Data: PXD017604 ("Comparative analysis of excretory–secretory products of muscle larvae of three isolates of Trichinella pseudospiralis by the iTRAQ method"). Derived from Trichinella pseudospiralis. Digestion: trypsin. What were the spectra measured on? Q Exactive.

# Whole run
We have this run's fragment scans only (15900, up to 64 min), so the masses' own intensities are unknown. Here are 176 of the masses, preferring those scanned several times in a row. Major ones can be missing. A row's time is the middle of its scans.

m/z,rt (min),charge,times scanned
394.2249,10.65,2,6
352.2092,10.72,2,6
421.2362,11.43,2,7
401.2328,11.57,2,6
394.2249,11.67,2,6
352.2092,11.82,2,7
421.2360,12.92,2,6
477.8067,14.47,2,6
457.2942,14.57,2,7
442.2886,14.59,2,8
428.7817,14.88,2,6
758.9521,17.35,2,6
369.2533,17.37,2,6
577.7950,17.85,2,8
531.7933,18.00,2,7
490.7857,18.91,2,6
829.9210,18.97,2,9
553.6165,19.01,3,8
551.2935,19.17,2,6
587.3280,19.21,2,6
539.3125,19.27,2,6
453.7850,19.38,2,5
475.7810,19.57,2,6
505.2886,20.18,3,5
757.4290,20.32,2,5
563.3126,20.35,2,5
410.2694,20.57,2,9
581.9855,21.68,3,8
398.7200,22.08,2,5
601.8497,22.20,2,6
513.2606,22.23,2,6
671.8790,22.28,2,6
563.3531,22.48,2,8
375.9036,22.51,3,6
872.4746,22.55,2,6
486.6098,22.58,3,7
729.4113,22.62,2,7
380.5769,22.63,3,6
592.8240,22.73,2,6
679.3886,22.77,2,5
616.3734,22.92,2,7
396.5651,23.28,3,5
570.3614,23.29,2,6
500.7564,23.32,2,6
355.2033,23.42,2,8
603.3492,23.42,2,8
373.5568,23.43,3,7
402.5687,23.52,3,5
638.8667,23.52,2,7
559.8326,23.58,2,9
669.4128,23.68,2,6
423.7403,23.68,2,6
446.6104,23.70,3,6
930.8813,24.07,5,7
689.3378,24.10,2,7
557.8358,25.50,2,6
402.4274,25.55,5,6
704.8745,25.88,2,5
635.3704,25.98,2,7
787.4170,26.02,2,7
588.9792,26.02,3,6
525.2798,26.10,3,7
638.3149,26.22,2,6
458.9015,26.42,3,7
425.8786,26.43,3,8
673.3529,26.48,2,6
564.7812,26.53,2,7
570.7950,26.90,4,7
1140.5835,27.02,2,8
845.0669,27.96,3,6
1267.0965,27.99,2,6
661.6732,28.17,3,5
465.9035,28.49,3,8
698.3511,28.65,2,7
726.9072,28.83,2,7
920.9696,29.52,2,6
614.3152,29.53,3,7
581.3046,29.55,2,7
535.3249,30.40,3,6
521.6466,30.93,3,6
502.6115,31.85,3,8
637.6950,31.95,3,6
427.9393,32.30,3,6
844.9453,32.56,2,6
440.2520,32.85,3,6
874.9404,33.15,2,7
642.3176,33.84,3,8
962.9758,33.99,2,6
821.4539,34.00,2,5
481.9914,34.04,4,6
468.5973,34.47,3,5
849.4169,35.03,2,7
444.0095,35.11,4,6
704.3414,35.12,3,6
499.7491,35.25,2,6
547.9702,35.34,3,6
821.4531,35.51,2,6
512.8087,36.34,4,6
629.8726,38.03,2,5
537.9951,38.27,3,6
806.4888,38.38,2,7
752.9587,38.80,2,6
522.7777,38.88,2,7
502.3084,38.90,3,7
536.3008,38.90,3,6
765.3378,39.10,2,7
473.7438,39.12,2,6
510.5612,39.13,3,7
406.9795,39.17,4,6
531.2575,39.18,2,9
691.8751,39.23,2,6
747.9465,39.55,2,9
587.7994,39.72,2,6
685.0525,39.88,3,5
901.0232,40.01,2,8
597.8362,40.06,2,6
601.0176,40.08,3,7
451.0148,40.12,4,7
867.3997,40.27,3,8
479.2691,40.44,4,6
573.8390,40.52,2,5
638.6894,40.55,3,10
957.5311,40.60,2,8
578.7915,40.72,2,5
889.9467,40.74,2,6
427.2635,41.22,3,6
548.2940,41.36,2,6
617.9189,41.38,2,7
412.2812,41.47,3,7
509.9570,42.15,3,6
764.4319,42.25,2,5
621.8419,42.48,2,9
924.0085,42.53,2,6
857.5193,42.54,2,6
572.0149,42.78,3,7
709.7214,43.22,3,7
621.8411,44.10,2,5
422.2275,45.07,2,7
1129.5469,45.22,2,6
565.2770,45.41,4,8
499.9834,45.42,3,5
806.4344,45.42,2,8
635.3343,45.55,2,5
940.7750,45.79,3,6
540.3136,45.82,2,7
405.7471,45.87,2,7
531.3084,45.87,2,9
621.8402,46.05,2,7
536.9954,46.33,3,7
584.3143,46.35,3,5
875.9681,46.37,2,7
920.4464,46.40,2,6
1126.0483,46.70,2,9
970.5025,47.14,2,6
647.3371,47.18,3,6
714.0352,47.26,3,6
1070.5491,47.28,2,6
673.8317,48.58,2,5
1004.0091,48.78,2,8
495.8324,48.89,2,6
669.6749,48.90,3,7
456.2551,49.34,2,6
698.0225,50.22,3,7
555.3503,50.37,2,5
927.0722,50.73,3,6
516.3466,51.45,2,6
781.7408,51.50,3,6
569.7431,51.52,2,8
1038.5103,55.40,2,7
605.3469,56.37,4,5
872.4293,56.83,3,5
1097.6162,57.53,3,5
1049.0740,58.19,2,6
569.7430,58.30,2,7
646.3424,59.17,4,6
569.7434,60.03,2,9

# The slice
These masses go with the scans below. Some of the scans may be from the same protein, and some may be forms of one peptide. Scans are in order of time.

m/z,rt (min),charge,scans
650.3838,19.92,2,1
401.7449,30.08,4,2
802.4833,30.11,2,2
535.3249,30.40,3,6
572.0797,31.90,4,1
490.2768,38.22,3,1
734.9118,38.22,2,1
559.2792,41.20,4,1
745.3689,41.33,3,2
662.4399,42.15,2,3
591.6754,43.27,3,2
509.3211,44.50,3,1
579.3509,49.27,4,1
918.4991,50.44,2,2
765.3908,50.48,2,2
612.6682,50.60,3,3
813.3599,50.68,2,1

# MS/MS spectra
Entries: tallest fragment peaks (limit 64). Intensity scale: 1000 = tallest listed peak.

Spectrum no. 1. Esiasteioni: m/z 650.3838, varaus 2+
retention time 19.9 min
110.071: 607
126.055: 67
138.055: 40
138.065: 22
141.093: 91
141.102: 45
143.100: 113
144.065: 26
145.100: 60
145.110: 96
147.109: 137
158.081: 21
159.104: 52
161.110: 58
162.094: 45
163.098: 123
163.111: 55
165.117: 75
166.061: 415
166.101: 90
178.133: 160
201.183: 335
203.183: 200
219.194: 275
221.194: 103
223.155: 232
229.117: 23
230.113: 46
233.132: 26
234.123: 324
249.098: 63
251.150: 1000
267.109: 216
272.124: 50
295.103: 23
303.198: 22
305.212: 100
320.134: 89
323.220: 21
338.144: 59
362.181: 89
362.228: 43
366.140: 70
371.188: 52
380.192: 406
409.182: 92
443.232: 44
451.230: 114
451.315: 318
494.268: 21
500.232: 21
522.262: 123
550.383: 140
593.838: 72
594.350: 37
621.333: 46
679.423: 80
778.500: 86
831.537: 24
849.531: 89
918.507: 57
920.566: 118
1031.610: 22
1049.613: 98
Labelled peaks:
mz,ion
110.071,imm. H
223.155,a2
229.117,int. VE
249.098,int. HE-H2O
251.150,b2
267.109,int. HE
272.124,int. EAA
305.212,cleaved tag
320.134,int. HEA-H2O
338.144,int. HEA
362.181,b3-H2O
371.188,int. EAAV
380.192,b3
409.182,int. HEAA
451.230,b4
451.315,y1
494.268,a5
522.262,b5
550.383,y2
593.838,y8++
621.333,b6
679.423,y3
778.500,y4
849.531,y5
920.566,y6
1031.610,y7-H2O
1049.613,y7
Best match: LHEAAVEVK(+304.21) (99%)

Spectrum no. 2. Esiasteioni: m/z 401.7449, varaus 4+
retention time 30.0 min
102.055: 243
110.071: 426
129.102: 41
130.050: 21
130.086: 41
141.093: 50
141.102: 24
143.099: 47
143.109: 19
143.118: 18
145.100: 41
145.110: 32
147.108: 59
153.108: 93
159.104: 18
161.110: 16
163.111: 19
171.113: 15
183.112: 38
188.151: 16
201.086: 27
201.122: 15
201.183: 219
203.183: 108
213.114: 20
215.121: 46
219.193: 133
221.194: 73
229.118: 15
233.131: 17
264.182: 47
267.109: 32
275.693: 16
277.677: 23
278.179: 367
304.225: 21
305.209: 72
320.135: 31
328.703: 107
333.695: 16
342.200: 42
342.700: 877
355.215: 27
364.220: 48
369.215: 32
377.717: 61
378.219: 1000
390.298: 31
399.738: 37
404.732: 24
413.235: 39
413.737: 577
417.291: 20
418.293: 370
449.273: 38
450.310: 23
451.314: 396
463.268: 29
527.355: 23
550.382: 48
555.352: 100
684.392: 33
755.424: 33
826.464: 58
Relative to scan 1, this peptide measures about 304.20 Da heavier. The peaks in common include that scan's y1 and y2. Moved by the same mass: that scan's b2 to 555.352, b3 to 684.392, b4 to 755.424, b5 to 826.464.
Labelled peaks:
mz,ion
102.055,imm. E
110.071,imm. H
143.118,int. AV-CO
171.113,int. AV
201.086,int. EA
201.122,int. VE-CO
229.118,int. VE
267.109,int. HE
275.693,y2++
278.179,b2++
305.209,cleaved tag
333.695,b3-H2O++
342.700,b3++
369.215,b4-H2O++
378.219,b4++
390.298,a1
404.732,b5-H2O++
413.737,b5++
418.293,b1
451.314,y1
463.268,b6++
527.355,a2
550.382,y2
555.352,b2
684.392,b3
755.424,b4
826.464,b5
Best match: (+304.21)-LHEAAVEVK(+304.21) (99%)

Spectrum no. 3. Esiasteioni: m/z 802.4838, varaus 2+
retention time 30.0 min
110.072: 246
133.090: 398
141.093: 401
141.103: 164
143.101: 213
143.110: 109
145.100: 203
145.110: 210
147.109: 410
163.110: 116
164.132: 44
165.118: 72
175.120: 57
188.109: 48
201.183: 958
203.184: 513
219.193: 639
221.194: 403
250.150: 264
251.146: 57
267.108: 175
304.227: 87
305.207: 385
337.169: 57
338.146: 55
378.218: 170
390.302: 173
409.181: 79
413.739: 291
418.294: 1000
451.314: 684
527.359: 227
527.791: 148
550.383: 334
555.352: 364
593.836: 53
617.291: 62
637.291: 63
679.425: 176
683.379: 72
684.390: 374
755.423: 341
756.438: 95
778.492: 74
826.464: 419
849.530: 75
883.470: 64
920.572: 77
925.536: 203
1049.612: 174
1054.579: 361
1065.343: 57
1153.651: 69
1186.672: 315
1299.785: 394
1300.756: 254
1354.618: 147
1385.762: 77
Same neutral mass as scan 2, at another charge and at about the same time. Recurring here: scan 2's b2, b3, b4, b4++, b5, b5++, y1 and y2.
Labelled peaks:
mz,ion
110.072,imm. H
267.108,int. HE
338.146,int. HEA
378.218,b4++
390.302,a1
409.181,int. HEAA
413.739,b5++
418.294,b1
451.314,y1
527.359,a2
527.791,b7++
550.383,y2
555.352,b2
593.836,y8++
679.425,y3
684.390,b3
755.423,b4
778.492,y4
826.464,b5
849.530,y5
920.572,y6
925.536,b6
1049.612,y7
1054.579,b7
1153.651,b8
1186.672,y8
Best match: (+304.21)-LHEAAVEVK(+304.21) (99%)

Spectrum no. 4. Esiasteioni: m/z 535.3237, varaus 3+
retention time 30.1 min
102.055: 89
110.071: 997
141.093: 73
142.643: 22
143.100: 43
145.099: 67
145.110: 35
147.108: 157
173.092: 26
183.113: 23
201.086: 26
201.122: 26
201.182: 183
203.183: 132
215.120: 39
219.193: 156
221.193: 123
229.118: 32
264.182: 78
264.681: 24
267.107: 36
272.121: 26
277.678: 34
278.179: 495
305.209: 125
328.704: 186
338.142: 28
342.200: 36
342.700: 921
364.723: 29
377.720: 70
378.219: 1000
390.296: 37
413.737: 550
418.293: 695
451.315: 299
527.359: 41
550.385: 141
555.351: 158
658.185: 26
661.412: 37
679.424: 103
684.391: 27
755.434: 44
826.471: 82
Same neutral mass as scan 2, in a different charge state and at about the same time. Shared peaks include scan 2's b3, b3++, b4, b4++, b5, b5++, y1 and y2.
Labelled peaks:
mz,ion
102.055,imm. E
110.071,imm. H
173.092,int. EA-CO
201.086,int. EA
201.122,int. VE-CO
229.118,int. VE
267.107,int. HE
272.121,int. EAA
278.179,b2++
305.209,cleaved tag
338.142,int. HEA
342.700,b3++
378.219,b4++
390.296,a1
413.737,b5++
418.293,b1
451.315,y1
527.359,a2
550.385,y2
555.351,b2
661.412,y3-H2O
679.424,y3
684.391,b3
755.434,b4
826.471,b5
Best match: (+304.21)-LHEAAVEVK(+304.21) (99%)

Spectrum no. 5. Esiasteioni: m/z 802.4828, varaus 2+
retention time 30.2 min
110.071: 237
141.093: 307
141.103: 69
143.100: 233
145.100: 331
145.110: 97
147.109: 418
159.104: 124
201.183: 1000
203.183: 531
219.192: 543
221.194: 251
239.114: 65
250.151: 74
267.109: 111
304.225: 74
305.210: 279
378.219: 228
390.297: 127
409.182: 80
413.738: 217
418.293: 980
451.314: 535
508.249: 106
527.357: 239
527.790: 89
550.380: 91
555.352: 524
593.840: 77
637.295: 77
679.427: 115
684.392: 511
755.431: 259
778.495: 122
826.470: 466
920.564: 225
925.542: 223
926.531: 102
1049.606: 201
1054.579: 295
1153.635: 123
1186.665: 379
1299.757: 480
Same neutral mass as scan 2, at another charge and at about the same time. The peaks in common include that scan's b2, b3, b4, b4++, b5, b5++, y1 and y2.
Labelled peaks:
mz,ion
110.071,imm. H
239.114,int. HE-CO
267.109,int. HE
305.210,cleaved tag
378.219,b4++
390.297,a1
409.182,int. HEAA
413.738,b5++
418.293,b1
451.314,y1
527.357,a2
527.790,b7++
550.380,y2
555.352,b2
593.840,y8++
679.427,y3
684.392,b3
755.431,b4
778.495,y4
826.470,b5
920.564,y6
925.542,b6
1049.606,y7
1054.579,b7
1153.635,b8
1186.665,y8
Best match: (+304.21)-LHEAAVEVK(+304.21) (99%)

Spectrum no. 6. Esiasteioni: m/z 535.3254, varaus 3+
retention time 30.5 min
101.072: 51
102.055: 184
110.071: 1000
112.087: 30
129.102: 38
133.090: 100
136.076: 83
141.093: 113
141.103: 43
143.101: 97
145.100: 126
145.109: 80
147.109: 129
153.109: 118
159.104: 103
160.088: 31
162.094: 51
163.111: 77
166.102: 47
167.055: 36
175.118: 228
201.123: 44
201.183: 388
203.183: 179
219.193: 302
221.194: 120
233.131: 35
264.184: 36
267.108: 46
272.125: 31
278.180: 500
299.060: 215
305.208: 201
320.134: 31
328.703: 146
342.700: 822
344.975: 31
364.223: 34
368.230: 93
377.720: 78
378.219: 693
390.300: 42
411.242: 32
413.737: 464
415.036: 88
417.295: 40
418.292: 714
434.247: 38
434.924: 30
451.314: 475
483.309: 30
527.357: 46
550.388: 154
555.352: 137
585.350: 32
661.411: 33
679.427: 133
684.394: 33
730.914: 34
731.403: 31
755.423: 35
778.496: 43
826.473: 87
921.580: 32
Same neutral mass as scan 3, at another charge and at about the same time. The peaks in common include that scan's b4, b4++, b5, b5++, y1, y2, y3 and y4.
Labelled peaks:
mz,ion
102.055,imm. E
110.071,imm. H
267.108,int. HE
278.180,b2++
305.208,cleaved tag
342.700,b3++
378.219,b4++
390.300,a1
413.737,b5++
418.292,b1
451.314,y1
527.357,a2
550.388,y2
555.352,b2
661.411,y3-H2O
679.427,y3
684.394,b3
755.423,b4
778.496,y4
826.473,b5
Best match: (+304.21)-LHEAAVEVK(+304.21) (99%)

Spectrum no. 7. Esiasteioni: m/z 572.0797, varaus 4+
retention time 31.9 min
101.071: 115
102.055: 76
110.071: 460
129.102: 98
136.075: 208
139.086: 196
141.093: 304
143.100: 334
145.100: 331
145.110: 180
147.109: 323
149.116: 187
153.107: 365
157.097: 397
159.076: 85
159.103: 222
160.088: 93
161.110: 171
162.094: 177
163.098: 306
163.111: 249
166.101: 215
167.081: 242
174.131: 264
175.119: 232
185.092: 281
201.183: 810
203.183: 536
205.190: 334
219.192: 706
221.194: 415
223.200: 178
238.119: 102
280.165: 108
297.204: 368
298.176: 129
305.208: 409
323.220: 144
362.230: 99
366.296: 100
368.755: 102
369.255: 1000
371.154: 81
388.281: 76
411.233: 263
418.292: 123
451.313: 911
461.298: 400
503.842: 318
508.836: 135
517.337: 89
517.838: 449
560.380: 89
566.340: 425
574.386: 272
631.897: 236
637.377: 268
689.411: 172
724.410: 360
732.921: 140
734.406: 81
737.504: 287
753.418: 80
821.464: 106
Labelled peaks:
mz,ion
280.165,int. PSL-H2O
298.176,int. PSL
305.208,cleaved tag
369.255,b1++
371.154,int. PSAD
411.233,y5++
451.313,y1
461.298,b3++
508.836,b4-H2O++
517.838,b4++
566.340,y2
574.386,b5++
631.897,b6++
637.377,y3
689.411,b7++
724.410,y4
732.921,b8++
737.504,b1
821.464,y5
Best match: (+304.21)-K(+304.21)PSLIN(+0.98)N(+0.98)SPSADK(+304.21) (98%)

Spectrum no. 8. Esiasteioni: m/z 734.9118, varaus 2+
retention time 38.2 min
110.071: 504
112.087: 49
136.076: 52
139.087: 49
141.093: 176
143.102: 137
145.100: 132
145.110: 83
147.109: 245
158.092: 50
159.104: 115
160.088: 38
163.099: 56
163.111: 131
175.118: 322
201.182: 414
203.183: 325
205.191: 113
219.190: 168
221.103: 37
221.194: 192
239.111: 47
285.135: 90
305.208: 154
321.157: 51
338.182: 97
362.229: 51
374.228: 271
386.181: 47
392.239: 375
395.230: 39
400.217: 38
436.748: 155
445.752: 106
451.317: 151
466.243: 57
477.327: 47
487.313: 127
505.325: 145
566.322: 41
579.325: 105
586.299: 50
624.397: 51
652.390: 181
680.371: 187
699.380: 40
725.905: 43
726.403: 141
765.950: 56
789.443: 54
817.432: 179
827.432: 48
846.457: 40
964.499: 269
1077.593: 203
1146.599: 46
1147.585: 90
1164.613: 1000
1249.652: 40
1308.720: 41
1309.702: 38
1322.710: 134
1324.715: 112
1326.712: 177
Labelled peaks:
mz,ion
110.071,imm. H
112.087,imm. R-NH3
136.076,imm. Y
158.092,y1-NH3
175.118,y1
221.103,int. HT-H2O
239.111,int. HT
285.135,int. FH
321.157,y2-NH3
338.182,y2
386.181,int. FHT
392.239,b1
395.230,b4++
400.217,y6-H2O++
436.748,b5-H2O++
445.752,b5++
466.243,y3
477.327,a2
487.313,b2-H2O
505.325,b2
566.322,b7++
579.325,y4
624.397,a3
652.390,b3
680.371,y5
725.905,prec-H2O++
726.403,prec-NH3++
789.443,b4
817.432,y6
964.499,y7
1077.593,y8
Best match: (+304.21)-SLFHTIQYR (99%)

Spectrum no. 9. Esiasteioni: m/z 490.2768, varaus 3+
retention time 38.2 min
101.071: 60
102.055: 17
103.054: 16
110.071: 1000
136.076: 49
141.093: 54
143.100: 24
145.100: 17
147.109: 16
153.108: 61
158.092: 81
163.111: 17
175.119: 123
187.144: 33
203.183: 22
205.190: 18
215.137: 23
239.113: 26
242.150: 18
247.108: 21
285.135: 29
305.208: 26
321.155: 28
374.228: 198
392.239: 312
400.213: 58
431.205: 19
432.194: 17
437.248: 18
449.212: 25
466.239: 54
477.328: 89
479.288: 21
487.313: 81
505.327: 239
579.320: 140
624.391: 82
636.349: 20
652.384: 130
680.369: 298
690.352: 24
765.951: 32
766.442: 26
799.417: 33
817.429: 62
The same neutral mass as scan 8, at another charge and at about the same time. Recurring here: that scan's b1, b2, y1, y3, y4, y5 and y6.
Labelled peaks:
mz,ion
101.071,imm. Q
110.071,imm. H
136.076,imm. Y
158.092,y1-NH3
175.119,y1
187.144,int. TI-CO
215.137,int. TI
239.113,int. HT
242.150,int. IQ
285.135,int. FH
321.155,y2-NH3
392.239,b1
400.213,y6-H2O++
449.212,y3-NH3
466.239,y3
477.328,a2
487.313,b2-H2O
505.327,b2
579.320,y4
680.369,y5
799.417,y6-H2O
817.429,y6
Best match: (+304.21)-SLFHTIQYR (99%)

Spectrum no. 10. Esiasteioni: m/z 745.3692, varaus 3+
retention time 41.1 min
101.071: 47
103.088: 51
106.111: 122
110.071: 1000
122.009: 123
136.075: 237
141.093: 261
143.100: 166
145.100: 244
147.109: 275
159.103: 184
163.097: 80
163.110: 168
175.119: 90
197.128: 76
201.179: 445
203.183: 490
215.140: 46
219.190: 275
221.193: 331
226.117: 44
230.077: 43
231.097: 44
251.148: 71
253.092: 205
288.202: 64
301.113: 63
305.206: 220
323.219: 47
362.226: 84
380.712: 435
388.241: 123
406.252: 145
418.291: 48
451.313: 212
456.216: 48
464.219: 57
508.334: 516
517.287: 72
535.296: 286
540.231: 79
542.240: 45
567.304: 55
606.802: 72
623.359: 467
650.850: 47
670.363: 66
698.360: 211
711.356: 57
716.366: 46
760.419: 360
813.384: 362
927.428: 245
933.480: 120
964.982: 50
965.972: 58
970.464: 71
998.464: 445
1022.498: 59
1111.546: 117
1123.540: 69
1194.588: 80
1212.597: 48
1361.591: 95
Labelled peaks:
mz,ion
110.071,imm. H
136.075,imm. Y
251.148,int. IH
253.092,int. HD
301.113,int. N(+0.98)GGA
380.712,y4++
406.252,b1
451.313,y1
508.334,y2
517.287,b2-H2O
535.296,b2
623.359,y3
670.363,a3
698.360,b3
711.356,y11++
760.419,y4
813.384,b4
927.428,b6
970.464,a7
998.464,b7
1022.498,y6
1111.546,b8
1123.540,y7
1194.588,b9-H2O
1212.597,b9
1361.591,b10
Best match: (+304.21)-TEYN(+0.98)GGALTC(+45.99)IHDGK(+304.21) (99%)

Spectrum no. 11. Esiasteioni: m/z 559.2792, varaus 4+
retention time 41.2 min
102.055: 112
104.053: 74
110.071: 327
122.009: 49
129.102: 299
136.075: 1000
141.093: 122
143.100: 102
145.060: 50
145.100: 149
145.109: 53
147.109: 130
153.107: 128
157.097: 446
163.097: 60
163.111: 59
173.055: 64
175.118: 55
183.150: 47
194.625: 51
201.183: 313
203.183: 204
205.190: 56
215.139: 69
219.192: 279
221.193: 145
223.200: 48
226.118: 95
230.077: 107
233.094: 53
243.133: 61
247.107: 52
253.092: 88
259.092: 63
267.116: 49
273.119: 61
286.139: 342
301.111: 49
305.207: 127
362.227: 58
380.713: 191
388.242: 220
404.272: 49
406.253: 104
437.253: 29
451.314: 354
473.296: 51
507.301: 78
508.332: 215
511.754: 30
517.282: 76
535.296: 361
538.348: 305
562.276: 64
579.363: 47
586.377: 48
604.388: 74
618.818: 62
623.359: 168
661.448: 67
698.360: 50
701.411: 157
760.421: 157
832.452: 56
Same neutral mass as scan 10, at another charge and at about the same time. Shared peaks include that scan's b1, b2, b3, y1, y2, y3, y4 and y4++.
Labelled peaks:
mz,ion
102.055,imm. E
110.071,imm. H
136.075,imm. Y
230.077,int. N(+0.98)GG
301.111,int. N(+0.98)GGA
305.207,cleaved tag
380.713,y4++
406.253,b1
437.253,y5++
451.314,y1
507.301,a2
508.332,y2
511.754,y6++
517.282,b2-H2O
535.296,b2
562.276,y7++
618.818,y8++
623.359,y3
698.360,b3
760.421,y4
Best match: (+304.21)-TEYN(+0.98)GGALTC(+45.99)IHDGK(+304.21) (90%)

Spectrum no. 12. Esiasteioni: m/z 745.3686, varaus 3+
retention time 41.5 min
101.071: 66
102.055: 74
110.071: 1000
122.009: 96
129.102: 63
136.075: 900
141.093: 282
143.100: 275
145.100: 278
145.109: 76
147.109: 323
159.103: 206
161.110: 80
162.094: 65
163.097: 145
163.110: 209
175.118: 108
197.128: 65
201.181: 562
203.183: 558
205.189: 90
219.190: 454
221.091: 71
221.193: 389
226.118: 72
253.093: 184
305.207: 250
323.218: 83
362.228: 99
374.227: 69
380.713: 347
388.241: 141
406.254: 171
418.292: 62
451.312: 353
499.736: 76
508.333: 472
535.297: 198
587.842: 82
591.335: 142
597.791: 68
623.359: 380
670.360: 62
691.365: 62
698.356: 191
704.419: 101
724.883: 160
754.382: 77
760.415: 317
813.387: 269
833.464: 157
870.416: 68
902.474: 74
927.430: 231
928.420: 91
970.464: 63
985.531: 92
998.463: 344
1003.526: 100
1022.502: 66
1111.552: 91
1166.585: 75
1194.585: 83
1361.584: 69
Same precursor as scan 10 and at about the same time. Shared peaks include that scan's b8, b10, y1, y2, y3, y4, y4++ and y6.
Labelled peaks:
mz,ion
102.055,imm. E
110.071,imm. H
136.075,imm. Y
253.093,int. HD
305.207,cleaved tag
380.713,y4++
406.254,b1
451.312,y1
508.333,y2
535.297,b2
623.359,y3
670.360,a3
698.356,b3
760.415,y4
813.387,b4
927.430,b6
970.464,a7
998.463,b7
1022.502,y6
1111.552,b8
1194.585,b9-H2O
1361.584,b10
Best match: (+304.21)-TEYN(+0.98)GGALTC(+45.99)IHDGK(+304.21) (99%)

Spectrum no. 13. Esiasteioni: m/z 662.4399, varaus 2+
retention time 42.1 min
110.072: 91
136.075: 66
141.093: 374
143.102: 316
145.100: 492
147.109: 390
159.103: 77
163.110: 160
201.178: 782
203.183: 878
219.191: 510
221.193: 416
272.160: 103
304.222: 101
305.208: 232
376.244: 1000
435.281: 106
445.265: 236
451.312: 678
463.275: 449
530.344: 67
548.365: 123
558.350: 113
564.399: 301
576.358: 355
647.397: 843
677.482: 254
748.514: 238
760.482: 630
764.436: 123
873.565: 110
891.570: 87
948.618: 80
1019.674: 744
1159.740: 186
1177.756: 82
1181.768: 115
Labelled peaks:
mz,ion
272.160,int. SIA
305.208,cleaved tag
376.244,b1
435.281,a2
445.265,b2-H2O
451.312,y1
463.275,b2
548.365,a3
558.350,b3-H2O
564.399,y2
576.358,b3
647.397,b4
677.482,y3
748.514,y4
760.482,b5
873.565,b6
948.618,y6
Best match: (+304.21)-ASIALLK(+304.21) (95%)

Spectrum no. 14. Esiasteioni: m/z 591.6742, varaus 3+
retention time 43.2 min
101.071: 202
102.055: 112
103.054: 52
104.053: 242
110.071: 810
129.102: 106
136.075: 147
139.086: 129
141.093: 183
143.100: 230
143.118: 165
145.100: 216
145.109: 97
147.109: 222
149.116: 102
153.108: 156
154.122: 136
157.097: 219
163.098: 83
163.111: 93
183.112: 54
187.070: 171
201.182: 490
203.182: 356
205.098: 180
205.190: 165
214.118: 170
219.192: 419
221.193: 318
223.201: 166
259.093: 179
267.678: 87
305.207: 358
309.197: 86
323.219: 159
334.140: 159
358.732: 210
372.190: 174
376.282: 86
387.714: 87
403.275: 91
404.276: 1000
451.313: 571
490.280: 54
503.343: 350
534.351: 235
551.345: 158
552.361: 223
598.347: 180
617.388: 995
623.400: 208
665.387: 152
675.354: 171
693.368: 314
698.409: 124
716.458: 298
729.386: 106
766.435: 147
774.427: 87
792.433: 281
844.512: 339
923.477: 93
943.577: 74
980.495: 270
Labelled peaks:
mz,ion
101.071,imm. Q
104.053,imm. M
305.207,cleaved tag
376.282,a1
404.276,b1
451.313,y1
503.343,b2
534.351,y2-CH4SO
598.347,y2
617.388,b3
665.387,y3-CH4SO
716.458,b4
729.386,y3
766.435,y4-CH4SO
844.512,b5
943.577,b6
Best match: (+304.21)-VVNVQVTMM(+15.99)K(+304.21) (95%)

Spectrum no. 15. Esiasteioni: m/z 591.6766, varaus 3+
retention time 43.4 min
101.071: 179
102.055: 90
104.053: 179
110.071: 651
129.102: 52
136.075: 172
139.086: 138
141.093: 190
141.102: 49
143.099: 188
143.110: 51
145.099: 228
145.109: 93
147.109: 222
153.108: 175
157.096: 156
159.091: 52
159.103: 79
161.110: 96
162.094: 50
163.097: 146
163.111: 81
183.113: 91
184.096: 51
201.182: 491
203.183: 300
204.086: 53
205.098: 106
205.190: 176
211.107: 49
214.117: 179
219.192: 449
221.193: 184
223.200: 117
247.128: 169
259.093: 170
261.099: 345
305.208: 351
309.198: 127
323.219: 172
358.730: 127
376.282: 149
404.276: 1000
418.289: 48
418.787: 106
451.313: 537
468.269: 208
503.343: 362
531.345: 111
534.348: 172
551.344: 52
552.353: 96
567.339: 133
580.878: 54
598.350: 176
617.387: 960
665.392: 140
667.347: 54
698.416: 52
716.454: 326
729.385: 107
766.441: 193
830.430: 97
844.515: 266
The same precursor as scan 14 and at about the same time. The peaks in common include that scan's b1, b2, b3, b4, b5, y1, y2 and y3.
Labelled peaks:
mz,ion
101.071,imm. Q
104.053,imm. M
305.208,cleaved tag
376.282,a1
404.276,b1
451.313,y1
503.343,b2
534.348,y2-CH4SO
598.350,y2
617.387,b3
665.392,y3-CH4SO
716.454,b4
729.385,y3
766.441,y4-CH4SO
830.430,y4
844.515,b5
Best match: (+304.21)-VVNVQVTMM(+15.99)K(+304.21) (95%)

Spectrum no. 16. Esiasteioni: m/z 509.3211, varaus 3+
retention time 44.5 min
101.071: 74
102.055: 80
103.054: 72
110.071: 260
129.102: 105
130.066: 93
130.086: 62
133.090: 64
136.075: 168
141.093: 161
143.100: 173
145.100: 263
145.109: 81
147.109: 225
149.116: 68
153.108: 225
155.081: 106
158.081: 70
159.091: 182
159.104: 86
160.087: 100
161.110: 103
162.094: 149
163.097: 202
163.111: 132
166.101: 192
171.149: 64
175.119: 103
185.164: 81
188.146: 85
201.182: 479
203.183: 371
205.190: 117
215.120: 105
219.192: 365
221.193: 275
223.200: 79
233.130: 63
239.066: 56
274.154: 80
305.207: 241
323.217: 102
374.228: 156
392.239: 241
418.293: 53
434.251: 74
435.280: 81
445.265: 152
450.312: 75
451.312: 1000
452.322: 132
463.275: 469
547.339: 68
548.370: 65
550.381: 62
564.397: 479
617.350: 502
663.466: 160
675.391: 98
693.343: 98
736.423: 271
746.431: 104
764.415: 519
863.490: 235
Labelled peaks:
mz,ion
305.207,cleaved tag
392.239,b1
435.280,a2
445.265,b2-H2O
451.312,y1
463.275,b2
564.397,y2
617.350,b4
663.466,y3
736.423,a5
764.415,b5
863.490,b6
Best match: (+304.21)-SAPGFVVLK(+304.21) (99%)

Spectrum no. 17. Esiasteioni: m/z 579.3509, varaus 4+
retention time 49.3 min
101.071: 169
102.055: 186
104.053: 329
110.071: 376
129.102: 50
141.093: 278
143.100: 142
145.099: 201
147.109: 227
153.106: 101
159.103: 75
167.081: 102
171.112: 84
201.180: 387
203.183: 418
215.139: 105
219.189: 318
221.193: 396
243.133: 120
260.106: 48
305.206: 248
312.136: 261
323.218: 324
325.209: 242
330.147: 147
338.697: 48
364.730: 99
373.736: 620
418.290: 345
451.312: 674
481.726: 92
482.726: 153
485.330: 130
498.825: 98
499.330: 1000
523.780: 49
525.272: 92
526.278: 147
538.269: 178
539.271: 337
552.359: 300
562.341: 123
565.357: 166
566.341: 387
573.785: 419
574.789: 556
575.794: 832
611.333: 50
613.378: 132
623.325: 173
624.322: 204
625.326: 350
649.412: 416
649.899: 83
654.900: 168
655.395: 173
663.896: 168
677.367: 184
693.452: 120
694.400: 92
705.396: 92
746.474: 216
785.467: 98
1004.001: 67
Labelled peaks:
mz,ion
102.055,imm. E
104.053,imm. M
325.209,y3++
364.730,y4-H2O++
373.736,y4++
418.290,b1
451.312,y1
499.330,b3++
552.359,y2
565.357,b2
613.378,b5++
649.412,y3
654.900,b6-H2O++
655.395,b6-NH3++
663.896,b6++
746.474,y4
Best match: (+304.21)-LFK(+304.21)PMTIEPPTK(+304.21) (98%)

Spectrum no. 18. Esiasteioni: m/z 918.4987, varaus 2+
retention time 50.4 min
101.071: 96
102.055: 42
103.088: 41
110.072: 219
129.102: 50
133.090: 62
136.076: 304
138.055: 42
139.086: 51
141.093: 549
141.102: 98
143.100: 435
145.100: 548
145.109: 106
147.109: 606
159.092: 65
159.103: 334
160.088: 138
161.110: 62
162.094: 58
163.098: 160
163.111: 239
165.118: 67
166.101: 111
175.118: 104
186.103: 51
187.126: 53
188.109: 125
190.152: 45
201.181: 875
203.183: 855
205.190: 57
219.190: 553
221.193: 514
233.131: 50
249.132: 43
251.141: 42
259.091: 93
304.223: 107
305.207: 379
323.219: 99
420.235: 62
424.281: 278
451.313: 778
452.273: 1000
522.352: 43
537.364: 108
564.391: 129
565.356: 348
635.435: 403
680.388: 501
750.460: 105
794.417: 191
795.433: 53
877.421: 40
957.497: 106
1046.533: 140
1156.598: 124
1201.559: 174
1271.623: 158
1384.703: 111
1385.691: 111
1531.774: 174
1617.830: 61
Labelled peaks:
mz,ion
102.055,imm. E
136.076,imm. Y
305.207,cleaved tag
424.281,a1
451.313,y1
452.273,b1
537.364,a2
564.391,y2
565.356,b2
635.435,y3
680.388,b3
750.460,y4
794.417,b4
957.497,b5
1156.598,y7
1201.559,b7
1271.623,y8
1384.703,y9
1385.691,b9
Best match: (+304.21)-FLN(+0.98)NYEN(+0.98)ALK(+304.21) (99%)

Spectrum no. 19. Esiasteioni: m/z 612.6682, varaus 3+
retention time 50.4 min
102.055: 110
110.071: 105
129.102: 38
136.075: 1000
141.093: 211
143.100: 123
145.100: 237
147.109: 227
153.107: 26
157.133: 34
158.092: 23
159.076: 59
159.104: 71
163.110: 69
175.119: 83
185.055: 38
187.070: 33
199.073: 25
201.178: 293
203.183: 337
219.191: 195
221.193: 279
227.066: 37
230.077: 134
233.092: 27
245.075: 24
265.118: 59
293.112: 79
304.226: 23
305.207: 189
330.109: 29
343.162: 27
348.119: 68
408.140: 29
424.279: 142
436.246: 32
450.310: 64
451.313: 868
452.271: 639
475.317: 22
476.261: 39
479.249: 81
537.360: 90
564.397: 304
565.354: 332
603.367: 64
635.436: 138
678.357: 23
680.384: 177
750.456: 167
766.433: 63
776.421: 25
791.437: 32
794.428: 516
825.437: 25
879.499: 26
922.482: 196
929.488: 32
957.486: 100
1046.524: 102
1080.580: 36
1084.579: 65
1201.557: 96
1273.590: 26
Same neutral mass as scan 18, in a different charge state and at about the same time. The peaks in common include scan 18's b3, b4, b5, b7, y1, y2, y3 and y4.
Labelled peaks:
mz,ion
102.055,imm. E
136.075,imm. Y
159.076,int. N(+0.98)A-CO
187.070,int. N(+0.98)A
230.077,int. N(+0.98)N
245.075,int. EN(+0.98)
265.118,int. YE-CO
293.112,int. YE
305.207,cleaved tag
424.279,a1
451.313,y1
452.271,b1
537.360,a2
564.397,y2
565.354,b2
635.436,y3
680.384,b3
750.456,y4
766.433,a4
776.421,b4-H2O
794.428,b4
879.499,y5
929.488,a5
957.486,b5
1201.557,b7
Best match: (+304.21)-FLN(+0.98)NYEN(+0.98)ALK(+304.21) (98%)

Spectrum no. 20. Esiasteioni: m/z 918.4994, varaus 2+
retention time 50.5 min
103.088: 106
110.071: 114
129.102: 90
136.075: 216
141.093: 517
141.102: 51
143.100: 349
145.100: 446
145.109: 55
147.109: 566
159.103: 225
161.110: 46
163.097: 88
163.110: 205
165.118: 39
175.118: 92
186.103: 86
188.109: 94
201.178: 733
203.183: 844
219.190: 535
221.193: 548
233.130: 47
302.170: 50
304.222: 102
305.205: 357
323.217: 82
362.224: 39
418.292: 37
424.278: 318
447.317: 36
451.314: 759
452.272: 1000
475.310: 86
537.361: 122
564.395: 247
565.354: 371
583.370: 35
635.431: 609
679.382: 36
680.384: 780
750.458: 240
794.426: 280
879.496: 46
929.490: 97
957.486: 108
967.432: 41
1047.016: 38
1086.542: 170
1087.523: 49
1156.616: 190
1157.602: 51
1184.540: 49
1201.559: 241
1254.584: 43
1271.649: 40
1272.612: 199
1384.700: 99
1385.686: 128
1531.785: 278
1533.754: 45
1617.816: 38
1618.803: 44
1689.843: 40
Same precursor as scan 18 and at about the same time. The peaks in common include scan 18's b9, y1, y2, y3, y4, y7, y8 and y9.
Labelled peaks:
mz,ion
136.075,imm. Y
424.278,a1
451.314,y1
452.272,b1
537.361,a2
564.395,y2
565.354,b2
635.431,y3
680.384,b3
750.458,y4
794.426,b4
879.496,y5
929.490,a5
957.486,b5
1086.542,b6
1156.616,y7
1184.540,b7-NH3
1201.559,b7
1254.584,b8-H2O
1271.649,y8
1272.612,b8
1384.700,y9
1385.686,b9
Best match: (+304.21)-FLN(+0.98)NYEN(+0.98)ALK(+304.21) (99%)

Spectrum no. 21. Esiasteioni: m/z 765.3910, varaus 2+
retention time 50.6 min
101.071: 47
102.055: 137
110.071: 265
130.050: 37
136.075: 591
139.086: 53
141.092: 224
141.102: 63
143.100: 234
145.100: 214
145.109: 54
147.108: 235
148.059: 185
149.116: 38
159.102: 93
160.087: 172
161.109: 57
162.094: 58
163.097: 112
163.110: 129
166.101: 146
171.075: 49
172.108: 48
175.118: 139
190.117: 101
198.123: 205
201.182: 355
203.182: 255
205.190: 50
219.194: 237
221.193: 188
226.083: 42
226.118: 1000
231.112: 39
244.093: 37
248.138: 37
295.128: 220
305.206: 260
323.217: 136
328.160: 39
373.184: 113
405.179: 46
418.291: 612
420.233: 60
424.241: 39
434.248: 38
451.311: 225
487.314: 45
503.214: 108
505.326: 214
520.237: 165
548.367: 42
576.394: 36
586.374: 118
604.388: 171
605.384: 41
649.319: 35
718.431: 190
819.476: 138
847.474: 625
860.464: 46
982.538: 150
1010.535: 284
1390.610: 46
Labelled peaks:
mz,ion
101.071,imm. Q
102.055,imm. E
130.050,y1-H2O
136.075,imm. Y
148.059,y1
295.128,y2
373.184,int. PQF
405.179,y3-H2O
418.291,b1
487.314,b2-H2O
503.214,y4-NH3
505.326,b2
520.237,y4
576.394,a3
586.374,b3-H2O
604.388,b3
718.431,b4
819.476,a5
847.474,b5
982.538,a6
1010.535,b6
Best match: (+304.21)-ISVNEYPQFE (99%)

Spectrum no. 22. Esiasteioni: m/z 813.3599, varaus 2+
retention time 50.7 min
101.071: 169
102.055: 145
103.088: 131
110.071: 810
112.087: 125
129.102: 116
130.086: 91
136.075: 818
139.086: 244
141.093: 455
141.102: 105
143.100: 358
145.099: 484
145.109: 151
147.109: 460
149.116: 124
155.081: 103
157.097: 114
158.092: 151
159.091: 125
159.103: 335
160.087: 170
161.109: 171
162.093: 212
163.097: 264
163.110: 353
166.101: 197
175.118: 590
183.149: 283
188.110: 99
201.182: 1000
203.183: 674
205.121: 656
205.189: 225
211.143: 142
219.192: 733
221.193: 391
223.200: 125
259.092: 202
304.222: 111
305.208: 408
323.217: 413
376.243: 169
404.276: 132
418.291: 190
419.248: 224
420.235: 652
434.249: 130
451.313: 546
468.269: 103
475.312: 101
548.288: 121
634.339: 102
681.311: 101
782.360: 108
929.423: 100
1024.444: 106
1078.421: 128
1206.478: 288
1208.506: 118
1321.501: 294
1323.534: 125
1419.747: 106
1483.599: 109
Labelled peaks:
mz,ion
101.071,imm. Q
112.087,imm. R-NH3
158.092,y1-NH3
175.118,y1
420.235,b1
548.288,b2
681.311,y6
782.360,y7
929.423,y8
1078.421,y9
1206.478,y10
Best match: (+304.21)-DQC(+45.99)FTGGFNMR (90%)

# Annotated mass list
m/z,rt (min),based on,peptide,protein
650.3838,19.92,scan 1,LHEAAVEVK(+304.21),NUDT9
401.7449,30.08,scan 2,(+304.21)-LHEAAVEVK(+304.21),NUDT9
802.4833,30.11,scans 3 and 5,(+304.21)-LHEAAVEVK(+304.21),NUDT9
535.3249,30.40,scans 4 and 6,(+304.21)-LHEAAVEVK(+304.21),NUDT9
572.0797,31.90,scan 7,(+304.21)-K(+304.21)PSLIN(+0.98)N(+0.98)SPSADK(+304.21),Pclo
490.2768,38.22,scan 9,(+304.21)-SLFHTIQYR,Pclo
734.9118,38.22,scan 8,(+304.21)-SLFHTIQYR,Pclo
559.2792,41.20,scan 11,(+304.21)-TEYN(+0.98)GGALTC(+45.99)IHDGK(+304.21),Pclo
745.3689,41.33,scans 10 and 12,(+304.21)-TEYN(+0.98)GGALTC(+45.99)IHDGK(+304.21),Pclo
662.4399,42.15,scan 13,(+304.21)-ASIALLK(+304.21),Pclo
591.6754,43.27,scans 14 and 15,(+304.21)-VVNVQVTMM(+15.99)K(+304.21),Pclo
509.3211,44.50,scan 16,(+304.21)-SAPGFVVLK(+304.21),Pclo
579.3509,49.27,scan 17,(+304.21)-LFK(+304.21)PMTIEPPTK(+304.21),Pclo
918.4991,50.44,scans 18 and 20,(+304.21)-FLN(+0.98)NYEN(+0.98)ALK(+304.21),Pclo
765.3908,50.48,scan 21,(+304.21)-ISVNEYPQFE,Pclo
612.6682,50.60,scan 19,(+304.21)-FLN(+0.98)NYEN(+0.98)ALK(+304.21),Pclo
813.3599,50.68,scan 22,(+304.21)-DQC(+45.99)FTGGFNMR,Pclo

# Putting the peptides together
- Scans 7, 8, 9, 10, 11, 12, 13, 14, 15, 16, 17, 18, 19, 20, 21 and 22: 10 peptides of Protein piccolo (Pclo, A0A0V1JVA6). These scans cover residues 178-186, 212-222, 317-326, 506-515, 1841-1853, 2235-2249, 2417-2444 and 2544-2553 of its 2553 residues.